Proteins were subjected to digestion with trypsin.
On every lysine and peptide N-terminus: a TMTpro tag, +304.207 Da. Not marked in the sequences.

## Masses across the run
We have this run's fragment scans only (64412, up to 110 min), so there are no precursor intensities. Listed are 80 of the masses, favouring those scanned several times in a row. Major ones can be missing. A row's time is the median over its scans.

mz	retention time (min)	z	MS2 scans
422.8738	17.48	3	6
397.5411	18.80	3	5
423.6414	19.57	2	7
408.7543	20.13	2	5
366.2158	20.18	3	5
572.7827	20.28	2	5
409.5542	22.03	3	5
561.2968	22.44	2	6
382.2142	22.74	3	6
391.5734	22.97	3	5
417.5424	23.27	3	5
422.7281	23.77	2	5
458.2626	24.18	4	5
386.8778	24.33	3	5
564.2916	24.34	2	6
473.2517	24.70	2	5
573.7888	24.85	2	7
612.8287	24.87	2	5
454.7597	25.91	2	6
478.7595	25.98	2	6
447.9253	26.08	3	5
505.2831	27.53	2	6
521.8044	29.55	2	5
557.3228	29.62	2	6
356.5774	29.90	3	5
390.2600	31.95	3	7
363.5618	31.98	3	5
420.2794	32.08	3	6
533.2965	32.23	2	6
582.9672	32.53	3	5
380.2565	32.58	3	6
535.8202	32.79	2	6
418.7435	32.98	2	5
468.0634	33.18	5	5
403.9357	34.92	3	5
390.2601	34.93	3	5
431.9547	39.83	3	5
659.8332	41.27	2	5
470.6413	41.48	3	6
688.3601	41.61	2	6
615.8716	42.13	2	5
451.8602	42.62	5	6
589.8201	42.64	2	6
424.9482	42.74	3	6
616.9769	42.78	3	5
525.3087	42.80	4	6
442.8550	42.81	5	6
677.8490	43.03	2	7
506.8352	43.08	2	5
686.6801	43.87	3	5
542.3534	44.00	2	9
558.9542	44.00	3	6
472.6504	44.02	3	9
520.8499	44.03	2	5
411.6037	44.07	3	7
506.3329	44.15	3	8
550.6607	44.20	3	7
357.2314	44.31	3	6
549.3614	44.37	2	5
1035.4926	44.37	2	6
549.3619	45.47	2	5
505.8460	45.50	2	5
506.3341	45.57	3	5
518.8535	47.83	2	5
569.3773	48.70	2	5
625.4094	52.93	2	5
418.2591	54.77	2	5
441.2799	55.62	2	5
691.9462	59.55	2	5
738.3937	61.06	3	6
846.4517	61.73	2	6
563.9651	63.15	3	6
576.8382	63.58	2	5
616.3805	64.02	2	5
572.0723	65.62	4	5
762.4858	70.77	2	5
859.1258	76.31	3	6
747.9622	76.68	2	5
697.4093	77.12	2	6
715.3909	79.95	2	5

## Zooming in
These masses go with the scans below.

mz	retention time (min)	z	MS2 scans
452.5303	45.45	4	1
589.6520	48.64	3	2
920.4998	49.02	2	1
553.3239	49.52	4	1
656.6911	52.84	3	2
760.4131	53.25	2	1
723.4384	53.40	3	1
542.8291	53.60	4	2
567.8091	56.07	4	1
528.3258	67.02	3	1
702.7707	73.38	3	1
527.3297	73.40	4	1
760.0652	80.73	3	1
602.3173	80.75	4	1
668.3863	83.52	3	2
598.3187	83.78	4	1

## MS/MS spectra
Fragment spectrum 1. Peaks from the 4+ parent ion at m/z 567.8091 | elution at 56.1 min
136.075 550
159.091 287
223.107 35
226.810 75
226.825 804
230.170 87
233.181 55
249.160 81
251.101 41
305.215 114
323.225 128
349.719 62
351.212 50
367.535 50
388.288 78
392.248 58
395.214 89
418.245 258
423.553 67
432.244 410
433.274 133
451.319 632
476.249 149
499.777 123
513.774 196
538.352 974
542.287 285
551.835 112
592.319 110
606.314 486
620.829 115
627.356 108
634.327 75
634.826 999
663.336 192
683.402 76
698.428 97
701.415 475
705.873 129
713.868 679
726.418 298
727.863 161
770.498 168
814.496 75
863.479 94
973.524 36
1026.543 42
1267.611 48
First choice: QHGVHYGQGWLYSK (secure, 99%)
What each peak is: 451.32: y1; 538.35: y2; 701.42: y3; 351.21: y3^2+; 814.50: y4; 433.27: b1; 627.36: b3; 726.42: b4; 863.48: b5; 432.24: b5^2+; 1026.54: b6; 513.77: b6^2+; 542.29: b7^2+; 606.31: b8^2+; 634.83: b9^2+; 423.55: b9^3+; 727.86: b10^2+; 683.40: y3-H2O; 698.43: a4; 223.11: int(YS-CO); 251.10: int(YS); 136.08: Y immonium; 159.09: W immonium; 305.22: tag ion

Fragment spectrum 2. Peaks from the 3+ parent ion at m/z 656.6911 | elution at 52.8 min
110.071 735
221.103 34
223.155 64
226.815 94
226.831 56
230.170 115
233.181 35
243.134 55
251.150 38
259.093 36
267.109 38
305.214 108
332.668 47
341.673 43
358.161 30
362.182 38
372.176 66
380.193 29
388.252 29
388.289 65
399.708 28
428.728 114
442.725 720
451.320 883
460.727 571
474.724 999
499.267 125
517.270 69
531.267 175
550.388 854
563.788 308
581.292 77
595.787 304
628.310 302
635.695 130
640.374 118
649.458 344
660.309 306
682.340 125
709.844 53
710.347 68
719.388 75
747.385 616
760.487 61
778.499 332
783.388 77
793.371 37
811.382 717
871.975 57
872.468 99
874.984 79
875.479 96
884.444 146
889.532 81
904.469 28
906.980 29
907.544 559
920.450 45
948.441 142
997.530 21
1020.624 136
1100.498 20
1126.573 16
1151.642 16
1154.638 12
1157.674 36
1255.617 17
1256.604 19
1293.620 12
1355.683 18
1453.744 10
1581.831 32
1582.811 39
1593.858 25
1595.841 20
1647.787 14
First choice: M(ox)ETEHIEEVVK (secure, 99%)
What each peak is: 451.32: y1; 550.39: y2; 649.46: y3; 778.50: y4; 907.54: y5; 1020.62: y6; 1157.67: y7; 581.29: b2; 682.34: b3; 811.38: b4; 948.44: b5; 474.72: b5^2+; 531.27: b6^2+; 595.79: b7^2+; 660.31: b8^2+; 709.84: b9^2+; 760.49: y4-H2O; 889.53: y5-H2O; 747.39: b4-CH4SO; 793.37: b4-H2O; 884.44: b5-CH4SO; 997.53: b6-CH4SO; 1126.57: b7-CH4SO; 1255.62: b8-CH4SO; 1453.74: b10-CH4SO; 783.39: a4; 920.45: a5; 223.16: int(HI-CO); 243.13: int(IE); 251.15: int(HI); 259.09: int(EE); 267.11: int(EH); 358.16: int(EEV); 362.18: int(EHI-H2O); 372.18: int(IEE); 380.19: int(EHI); 110.07: H immonium; 305.21: tag ion; 710.35: b9^2+ isotope

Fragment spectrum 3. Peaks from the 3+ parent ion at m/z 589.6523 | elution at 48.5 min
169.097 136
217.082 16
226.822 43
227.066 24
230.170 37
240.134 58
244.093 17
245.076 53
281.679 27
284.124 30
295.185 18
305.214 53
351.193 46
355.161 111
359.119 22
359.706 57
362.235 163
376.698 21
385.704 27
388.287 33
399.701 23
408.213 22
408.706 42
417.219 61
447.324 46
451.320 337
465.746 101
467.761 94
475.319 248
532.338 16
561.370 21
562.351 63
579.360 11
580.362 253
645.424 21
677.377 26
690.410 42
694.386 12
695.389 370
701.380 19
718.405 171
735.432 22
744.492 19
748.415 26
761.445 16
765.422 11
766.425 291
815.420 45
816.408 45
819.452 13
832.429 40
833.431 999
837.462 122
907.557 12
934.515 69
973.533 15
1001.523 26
First choice: GLNEDPAADEK (secure, 99%)
What each peak is: 451.32: y1; 580.36: y2; 695.39: y3; 766.43: y4; 837.46: y5; 934.52: y6; 467.76: y6^2+; 362.24: b1; 475.32: b2; 718.41: b4; 833.43: b5; 1001.52: b7; 562.35: y2-H2O; 281.68: y2-H2O^2+; 677.38: y3-H2O; 748.42: y4-H2O; 819.45: y5-H2O; 701.38: b4-NH3; 815.42: b5-H2O; 816.41: b5-NH3; 447.32: a2; 561.37: a3; 690.41: a4; 169.10: int(PA); 217.08: int(ED-CO); 227.07: int(ED-H2O); 240.13: int(PAA); 244.09: int(NE); 245.08: int(ED); 284.12: int(DPA); 355.16: int(DPAA); 359.12: int(NED); 305.21: tag ion

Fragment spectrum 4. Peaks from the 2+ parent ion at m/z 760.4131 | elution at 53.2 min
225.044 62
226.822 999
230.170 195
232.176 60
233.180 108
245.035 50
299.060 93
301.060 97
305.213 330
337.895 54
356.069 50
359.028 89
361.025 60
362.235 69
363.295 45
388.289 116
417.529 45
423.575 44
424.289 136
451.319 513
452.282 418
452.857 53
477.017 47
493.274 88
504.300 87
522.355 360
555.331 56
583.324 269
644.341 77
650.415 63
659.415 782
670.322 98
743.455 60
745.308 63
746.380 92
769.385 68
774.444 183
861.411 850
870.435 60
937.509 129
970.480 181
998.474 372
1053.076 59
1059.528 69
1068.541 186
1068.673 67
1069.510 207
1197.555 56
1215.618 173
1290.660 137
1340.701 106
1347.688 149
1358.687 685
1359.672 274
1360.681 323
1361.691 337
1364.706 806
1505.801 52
First choice: FMYDHAK (secure, 99%)
What each peak is: 451.32: y1; 522.36: y2; 659.42: y3; 774.44: y4; 937.51: y5; 1068.54: y6; 452.28: b1; 583.32: b2; 746.38: b3; 861.41: b4; 998.47: b5; 1069.51: b6; 424.29: a1; 555.33: a2; 970.48: a5; 305.21: tag ion

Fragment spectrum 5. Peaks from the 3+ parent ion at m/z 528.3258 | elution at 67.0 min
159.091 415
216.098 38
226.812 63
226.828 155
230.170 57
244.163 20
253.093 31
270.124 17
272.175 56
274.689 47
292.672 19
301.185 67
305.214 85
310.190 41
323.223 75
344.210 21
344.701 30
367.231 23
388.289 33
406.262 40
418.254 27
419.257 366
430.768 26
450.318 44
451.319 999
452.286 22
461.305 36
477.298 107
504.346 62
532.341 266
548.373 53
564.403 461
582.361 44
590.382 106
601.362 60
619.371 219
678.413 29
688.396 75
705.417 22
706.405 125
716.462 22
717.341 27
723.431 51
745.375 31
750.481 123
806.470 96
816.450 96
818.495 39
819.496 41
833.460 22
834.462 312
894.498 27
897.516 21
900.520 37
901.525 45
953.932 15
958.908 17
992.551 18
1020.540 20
First choice: not identified

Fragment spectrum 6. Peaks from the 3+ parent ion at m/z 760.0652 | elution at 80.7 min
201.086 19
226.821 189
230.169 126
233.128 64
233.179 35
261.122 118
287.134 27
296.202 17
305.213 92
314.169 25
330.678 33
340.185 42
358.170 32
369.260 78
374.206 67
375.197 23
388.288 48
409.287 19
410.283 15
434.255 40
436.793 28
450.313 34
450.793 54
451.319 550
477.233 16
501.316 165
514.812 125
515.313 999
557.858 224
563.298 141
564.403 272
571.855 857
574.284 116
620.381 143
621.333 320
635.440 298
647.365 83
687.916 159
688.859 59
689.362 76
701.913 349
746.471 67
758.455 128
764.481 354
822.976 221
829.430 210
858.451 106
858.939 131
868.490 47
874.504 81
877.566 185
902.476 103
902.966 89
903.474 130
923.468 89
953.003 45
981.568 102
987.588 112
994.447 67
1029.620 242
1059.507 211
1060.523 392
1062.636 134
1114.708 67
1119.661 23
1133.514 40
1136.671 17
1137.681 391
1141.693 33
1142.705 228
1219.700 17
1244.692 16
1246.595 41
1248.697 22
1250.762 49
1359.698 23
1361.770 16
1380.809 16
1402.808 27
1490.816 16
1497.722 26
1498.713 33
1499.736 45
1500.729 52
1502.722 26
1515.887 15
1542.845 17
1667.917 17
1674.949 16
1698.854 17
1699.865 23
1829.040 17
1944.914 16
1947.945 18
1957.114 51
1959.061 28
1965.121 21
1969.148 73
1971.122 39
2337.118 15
First choice: EEPLEILREEDFVAER (probable, 90%)
What each peak is: 375.20: y3; 621.33: y5; 994.45: y8; 688.86: y11^2+; 858.45: y14^2+; 434.26: b1; 563.30: b2; 902.48: b5; 829.43: b11^2+; 902.97: b12^2+; 287.13: y2-NH3; 358.17: y3-NH3; 1133.51: y9-NH3; 1246.60: y10-NH3; 1359.70: y11-NH3; 1698.85: y14-NH3; 305.21: tag ion; 689.36: y11^2+ isotope; 903.47: b12^2+ isotope; 1699.87: y14-NH3 isotope
Likely co-fragmented peptide: KYEIPYIEAIK [z=3] - 451.32: y1; 564.40: y2; 635.44: y3; 764.48: y4; 877.57: y5; 1029.62: b3; 1137.68: y7; 1142.71: b4; 1250.76: y8

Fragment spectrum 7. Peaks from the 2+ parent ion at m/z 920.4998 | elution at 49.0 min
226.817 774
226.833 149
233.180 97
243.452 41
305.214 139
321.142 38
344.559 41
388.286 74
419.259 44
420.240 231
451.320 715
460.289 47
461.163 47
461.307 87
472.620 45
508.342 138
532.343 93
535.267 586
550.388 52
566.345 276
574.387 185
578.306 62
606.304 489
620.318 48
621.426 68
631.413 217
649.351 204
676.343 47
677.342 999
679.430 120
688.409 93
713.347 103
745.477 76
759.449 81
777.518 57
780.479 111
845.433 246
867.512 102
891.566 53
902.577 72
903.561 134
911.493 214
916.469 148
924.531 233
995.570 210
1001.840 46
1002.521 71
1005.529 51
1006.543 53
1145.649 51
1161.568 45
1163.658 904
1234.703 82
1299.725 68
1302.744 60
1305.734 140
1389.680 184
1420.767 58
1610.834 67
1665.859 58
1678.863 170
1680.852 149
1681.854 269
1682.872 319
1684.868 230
First choice: DDAAPAAGSTLDK (secure, 99%)
What each peak is: 451.32: y1; 566.35: y2; 679.43: y3; 780.48: y4; 867.51: y5; 924.53: y6; 995.57: y7; 1163.66: y9; 1234.70: y10; 1305.73: y11; 1420.77: y12; 420.24: b1; 535.27: b2; 606.30: b3; 677.34: b4; 845.43: b6; 916.47: b7; 1161.57: b10; 1389.68: b12; 1145.65: y9-H2O; 578.31: a3; 649.35: a4; 911.49: precursor-H2O^2+; 305.21: tag ion

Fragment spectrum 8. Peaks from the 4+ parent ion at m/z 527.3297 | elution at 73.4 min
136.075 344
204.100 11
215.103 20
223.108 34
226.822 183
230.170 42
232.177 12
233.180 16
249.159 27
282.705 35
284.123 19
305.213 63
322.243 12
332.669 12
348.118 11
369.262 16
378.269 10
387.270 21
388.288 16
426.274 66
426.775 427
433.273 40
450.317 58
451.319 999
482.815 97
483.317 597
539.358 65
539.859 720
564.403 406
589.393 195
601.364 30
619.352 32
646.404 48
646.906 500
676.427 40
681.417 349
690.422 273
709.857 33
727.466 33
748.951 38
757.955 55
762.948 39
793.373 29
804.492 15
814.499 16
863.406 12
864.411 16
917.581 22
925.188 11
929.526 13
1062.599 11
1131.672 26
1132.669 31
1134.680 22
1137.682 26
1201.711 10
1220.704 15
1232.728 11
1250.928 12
First choice: KDLIVDSYIK (secure, 99%)
What each peak is: 451.32: y1; 564.40: y2; 282.71: y2^2+; 727.47: y3; 814.50: y4; 929.53: y5; 369.26: b1^2+; 426.78: b2^2+; 483.32: b3^2+; 539.86: b4^2+; 589.39: b5^2+; 646.91: b6^2+; 690.42: b7^2+; 681.42: b7-H2O^2+; 762.95: b8-H2O^2+; 215.10: int(VD); 136.08: Y immonium; 305.21: tag ion

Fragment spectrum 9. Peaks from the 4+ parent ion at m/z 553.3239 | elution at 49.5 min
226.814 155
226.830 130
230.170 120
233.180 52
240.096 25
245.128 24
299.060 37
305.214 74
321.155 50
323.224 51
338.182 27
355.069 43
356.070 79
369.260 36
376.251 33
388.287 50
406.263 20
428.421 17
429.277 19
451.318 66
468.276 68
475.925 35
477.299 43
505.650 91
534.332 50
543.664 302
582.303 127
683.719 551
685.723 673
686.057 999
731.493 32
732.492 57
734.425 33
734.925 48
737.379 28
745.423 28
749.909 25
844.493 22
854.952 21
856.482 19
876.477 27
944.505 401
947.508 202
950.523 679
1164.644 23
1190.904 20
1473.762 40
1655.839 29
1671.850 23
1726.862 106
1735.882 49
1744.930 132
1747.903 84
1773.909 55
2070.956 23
First choice: KSEEKNPFYR (favoured, 65%)
What each peak is: 338.18: y2; 582.30: y4; 1473.76: y9; 737.38: y9^2+; 369.26: b1^2+; 477.30: b3^2+; 505.65: b5^3+; 543.66: b6^3+; 321.16: y2-NH3; 305.21: tag ion

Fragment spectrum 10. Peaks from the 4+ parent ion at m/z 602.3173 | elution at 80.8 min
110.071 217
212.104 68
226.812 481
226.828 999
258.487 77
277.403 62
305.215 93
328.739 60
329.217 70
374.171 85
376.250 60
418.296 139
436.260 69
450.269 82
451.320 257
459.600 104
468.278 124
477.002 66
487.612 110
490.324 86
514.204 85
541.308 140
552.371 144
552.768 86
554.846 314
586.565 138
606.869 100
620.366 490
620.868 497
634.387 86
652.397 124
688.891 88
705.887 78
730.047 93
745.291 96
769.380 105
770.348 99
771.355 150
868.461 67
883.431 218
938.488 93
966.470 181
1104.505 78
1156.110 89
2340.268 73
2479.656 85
First choice: LKEEMHM(ox)LTEYMAR (secure, 98%)
What each peak is: 770.35: y6; 883.43: y7; 418.30: b1; 490.32: b3^2+; 554.85: b4^2+; 620.37: b5^2+; 688.89: b6^2+; 459.60: b6^3+; 966.47: y8-CH4SO; 110.07: H immonium; 305.22: tag ion; 620.87: b5^2+ isotope

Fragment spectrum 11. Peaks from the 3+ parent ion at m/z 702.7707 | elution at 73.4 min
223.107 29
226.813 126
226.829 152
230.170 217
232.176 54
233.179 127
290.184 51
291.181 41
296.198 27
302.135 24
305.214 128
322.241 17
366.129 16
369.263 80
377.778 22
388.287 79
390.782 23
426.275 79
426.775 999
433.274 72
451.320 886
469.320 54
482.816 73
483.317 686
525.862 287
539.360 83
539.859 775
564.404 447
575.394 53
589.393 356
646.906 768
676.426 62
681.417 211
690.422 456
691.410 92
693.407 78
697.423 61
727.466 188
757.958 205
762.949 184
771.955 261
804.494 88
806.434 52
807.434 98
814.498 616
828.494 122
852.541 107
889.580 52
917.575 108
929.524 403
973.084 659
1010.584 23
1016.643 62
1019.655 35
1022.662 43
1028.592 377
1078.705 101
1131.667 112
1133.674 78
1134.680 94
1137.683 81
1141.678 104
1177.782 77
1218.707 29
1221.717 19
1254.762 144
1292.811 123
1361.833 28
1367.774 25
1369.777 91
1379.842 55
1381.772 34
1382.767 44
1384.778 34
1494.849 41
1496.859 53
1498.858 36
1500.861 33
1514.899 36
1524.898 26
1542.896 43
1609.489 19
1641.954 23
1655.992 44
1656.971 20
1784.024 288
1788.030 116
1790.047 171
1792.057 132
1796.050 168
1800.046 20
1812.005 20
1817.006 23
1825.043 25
Same neutral mass as scan 8, at another charge and at about the same time. Shared peaks include scan 8's b5^2+, b6^2+, b7^2+, y1, y2, y3, y4 and y5.
First choice: KDLIVDSYIK (secure, 99%)
What each peak is: 451.32: y1; 564.40: y2; 727.47: y3; 814.50: y4; 929.52: y5; 1028.59: y6; 1141.68: y7; 1254.76: y8; 1369.78: y9; 369.26: b1^2+; 852.54: b2; 426.78: b2^2+; 483.32: b3^2+; 1078.71: b4; 539.86: b4^2+; 1177.78: b5; 589.39: b5^2+; 1292.81: b6; 646.91: b6^2+; 1379.84: b7; 690.42: b7^2+; 1542.90: b8; 771.96: b8^2+; 1655.99: b9; 828.49: b9^2+; 1010.58: y6-H2O; 1361.83: b7-H2O; 681.42: b7-H2O^2+; 1524.90: b8-H2O; 762.95: b8-H2O^2+; 1514.90: a8; 302.14: int(VDS); 366.13: int(DSY); 305.21: tag ion

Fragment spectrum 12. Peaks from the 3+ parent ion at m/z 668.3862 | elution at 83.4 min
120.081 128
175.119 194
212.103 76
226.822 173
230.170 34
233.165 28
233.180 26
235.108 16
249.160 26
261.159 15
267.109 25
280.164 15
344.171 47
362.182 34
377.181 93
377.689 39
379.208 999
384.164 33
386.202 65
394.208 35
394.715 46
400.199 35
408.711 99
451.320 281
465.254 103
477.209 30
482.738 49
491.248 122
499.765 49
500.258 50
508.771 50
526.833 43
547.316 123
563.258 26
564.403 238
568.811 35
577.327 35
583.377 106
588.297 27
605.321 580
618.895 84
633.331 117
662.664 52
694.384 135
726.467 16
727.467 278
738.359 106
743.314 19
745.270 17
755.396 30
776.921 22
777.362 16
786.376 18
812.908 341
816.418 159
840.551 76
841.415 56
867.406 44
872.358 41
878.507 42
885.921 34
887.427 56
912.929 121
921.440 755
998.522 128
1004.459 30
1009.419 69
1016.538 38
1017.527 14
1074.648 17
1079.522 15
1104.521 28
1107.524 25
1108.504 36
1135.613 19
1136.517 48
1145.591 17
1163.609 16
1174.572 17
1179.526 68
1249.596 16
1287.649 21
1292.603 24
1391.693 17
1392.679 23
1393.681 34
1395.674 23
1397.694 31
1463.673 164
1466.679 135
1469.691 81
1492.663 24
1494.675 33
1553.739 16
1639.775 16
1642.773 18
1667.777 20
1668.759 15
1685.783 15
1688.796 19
First choice: EGNPNLSFIYLK (secure, 99%)
What each peak is: 451.32: y1; 564.40: y2; 727.47: y3; 840.55: y4; 1074.65: y6; 605.32: b3; 816.42: b5; 1016.54: b7; 1163.61: b8; 588.30: b3-NH3; 998.52: b7-H2O; 1145.59: b8-H2O; 577.33: a3; 1135.61: a8; 120.08: F immonium

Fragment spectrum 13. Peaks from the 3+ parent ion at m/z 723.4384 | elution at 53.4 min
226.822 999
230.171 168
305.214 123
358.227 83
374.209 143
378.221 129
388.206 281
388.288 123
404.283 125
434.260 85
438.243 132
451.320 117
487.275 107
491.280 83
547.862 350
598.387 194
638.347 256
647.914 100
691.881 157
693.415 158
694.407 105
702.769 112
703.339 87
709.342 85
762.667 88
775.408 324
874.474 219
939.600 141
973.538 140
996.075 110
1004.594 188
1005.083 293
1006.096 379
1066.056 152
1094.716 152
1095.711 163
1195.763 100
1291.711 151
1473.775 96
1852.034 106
First choice: EGFHVVTPNKK (secure, 99%)
What each peak is: 451.32: y1; 1094.72: y4; 547.86: y4^2+; 1195.76: y5; 598.39: y5^2+; 647.91: y6^2+; 434.26: b1; 491.28: b2; 638.35: b3; 775.41: b4; 388.21: b4^2+; 874.47: b5; 973.54: b6; 487.28: b6^2+; 305.21: tag ion; 1095.71: y4 isotope

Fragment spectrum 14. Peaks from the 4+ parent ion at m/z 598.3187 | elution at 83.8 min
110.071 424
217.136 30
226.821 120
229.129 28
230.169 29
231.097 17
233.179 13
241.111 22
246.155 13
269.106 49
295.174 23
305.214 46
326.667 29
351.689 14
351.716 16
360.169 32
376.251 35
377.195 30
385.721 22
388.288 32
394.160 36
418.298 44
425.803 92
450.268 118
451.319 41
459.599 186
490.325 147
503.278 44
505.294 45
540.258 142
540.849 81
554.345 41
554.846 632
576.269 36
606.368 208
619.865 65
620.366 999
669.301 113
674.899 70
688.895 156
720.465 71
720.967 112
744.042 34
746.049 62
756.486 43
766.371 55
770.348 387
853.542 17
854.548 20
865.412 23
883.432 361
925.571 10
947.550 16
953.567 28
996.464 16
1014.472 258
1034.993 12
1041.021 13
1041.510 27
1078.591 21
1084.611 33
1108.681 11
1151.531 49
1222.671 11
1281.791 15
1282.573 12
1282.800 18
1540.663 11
Relative to scan 10, the neutral mass is about 15.99 Da lighter. The peaks in common include scan 10's b1, b3^2+, b4^2+, b5^2+, b6^2+, b6^3+, y6 and y7.
First choice: LKEEMHMLTEYMAR (secure, 99%)
What each peak is: 246.16: y2; 377.20: y3; 540.26: y4; 669.30: y5; 770.35: y6; 883.43: y7; 1014.47: y8; 1151.53: y9; 576.27: y9^2+; 1282.57: y10; 1540.66: y12; 418.30: b1; 425.80: b2^2+; 490.33: b3^2+; 1108.68: b4; 554.85: b4^2+; 620.37: b5^2+; 688.90: b6^2+; 459.60: b6^3+; 503.28: b7^3+; 229.13: y2-NH3; 360.17: y3-NH3; 996.46: y8-H2O; 231.10: int(TE); 241.11: int(MH-CO); 269.11: int(MH); 394.16: int(TEY); 110.07: H immonium; 305.21: tag ion

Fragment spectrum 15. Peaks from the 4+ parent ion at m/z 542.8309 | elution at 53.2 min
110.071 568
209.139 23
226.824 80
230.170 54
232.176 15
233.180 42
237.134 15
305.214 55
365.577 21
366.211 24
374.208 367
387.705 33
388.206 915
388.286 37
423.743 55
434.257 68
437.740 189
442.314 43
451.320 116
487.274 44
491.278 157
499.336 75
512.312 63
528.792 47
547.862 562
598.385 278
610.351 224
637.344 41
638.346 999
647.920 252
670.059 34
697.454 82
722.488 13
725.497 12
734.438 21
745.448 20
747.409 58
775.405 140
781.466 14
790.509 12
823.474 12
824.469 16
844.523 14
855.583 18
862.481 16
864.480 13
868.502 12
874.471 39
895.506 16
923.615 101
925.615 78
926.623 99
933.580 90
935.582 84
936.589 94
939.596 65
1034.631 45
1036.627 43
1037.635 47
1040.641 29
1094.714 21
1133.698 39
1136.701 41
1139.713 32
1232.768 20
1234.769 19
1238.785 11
Same neutral mass as scan 13, in a different charge state and at about the same time. Recurring here: that scan's b4^2+, b5, b6^2+, y1, y4, y4^2+, y5^2+ and y6^2+.
First choice: EGFHVVTPNKK (secure, 99%)
What each peak is: 451.32: y1; 442.31: y2^2+; 499.34: y3^2+; 1094.71: y4; 547.86: y4^2+; 365.58: y4^3+; 598.39: y5^2+; 647.92: y6^2+; 697.45: y7^2+; 434.26: b1; 491.28: b2; 638.35: b3; 775.41: b4; 388.21: b4^2+; 874.47: b5; 437.74: b5^2+; 487.27: b6^2+; 528.79: b7-H2O^2+; 610.35: a3; 747.41: a4; 209.14: int(HV-CO); 237.13: int(HV); 745.45: int(TPNK); 110.07: H immonium; 305.21: tag ion

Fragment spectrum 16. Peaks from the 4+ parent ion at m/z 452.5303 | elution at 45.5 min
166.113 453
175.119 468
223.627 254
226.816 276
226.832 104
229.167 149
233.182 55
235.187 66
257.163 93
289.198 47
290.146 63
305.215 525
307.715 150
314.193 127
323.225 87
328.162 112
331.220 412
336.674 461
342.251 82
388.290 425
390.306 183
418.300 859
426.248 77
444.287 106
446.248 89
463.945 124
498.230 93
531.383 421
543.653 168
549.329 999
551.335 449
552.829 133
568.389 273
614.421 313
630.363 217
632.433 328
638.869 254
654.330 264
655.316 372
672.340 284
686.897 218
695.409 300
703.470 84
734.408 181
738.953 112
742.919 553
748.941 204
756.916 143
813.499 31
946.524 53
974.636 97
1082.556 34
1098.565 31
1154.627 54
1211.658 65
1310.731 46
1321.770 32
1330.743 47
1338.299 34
First choice: IITAKPEDRR (secure, 99%)
What each peak is: 175.12: y1; 331.22: y2; 166.11: y2^2+; 446.25: y3; 223.63: y3^2+; 672.34: y5; 336.67: y5^2+; 552.83: y6^2+; 638.87: y8^2+; 426.25: y8^3+; 695.41: y9^2+; 463.95: y9^3+; 418.30: b1; 531.38: b2; 632.43: b3; 703.47: b4; 568.39: b5^2+; 738.95: b8^2+; 314.19: y2-NH3; 654.33: y5-H2O; 655.32: y5-NH3; 328.16: y5-NH3^2+; 630.36: y8-NH3^2+; 686.90: y9-NH3^2+; 614.42: b3-H2O; 390.31: a1; 498.23: int(PEDR); 305.22: tag ion

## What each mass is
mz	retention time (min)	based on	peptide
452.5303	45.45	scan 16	IITAKPEDRR
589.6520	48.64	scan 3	GLNEDPAADEK
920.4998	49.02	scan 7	DDAAPAAGSTLDK
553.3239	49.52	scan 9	KSEEKNPFYR (uncertain)
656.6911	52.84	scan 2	M(ox)ETEHIEEVVK
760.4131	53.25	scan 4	FMYDHAK
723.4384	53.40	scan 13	EGFHVVTPNKK
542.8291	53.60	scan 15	EGFHVVTPNKK
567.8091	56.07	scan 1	QHGVHYGQGWLYSK
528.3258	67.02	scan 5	not assigned
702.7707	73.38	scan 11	KDLIVDSYIK
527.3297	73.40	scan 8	KDLIVDSYIK
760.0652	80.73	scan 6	EEPLEILREEDFVAER
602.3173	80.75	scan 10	LKEEMHM(ox)LTEYMAR
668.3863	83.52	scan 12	EGNPNLSFIYLK
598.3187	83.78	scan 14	LKEEMHMLTEYMAR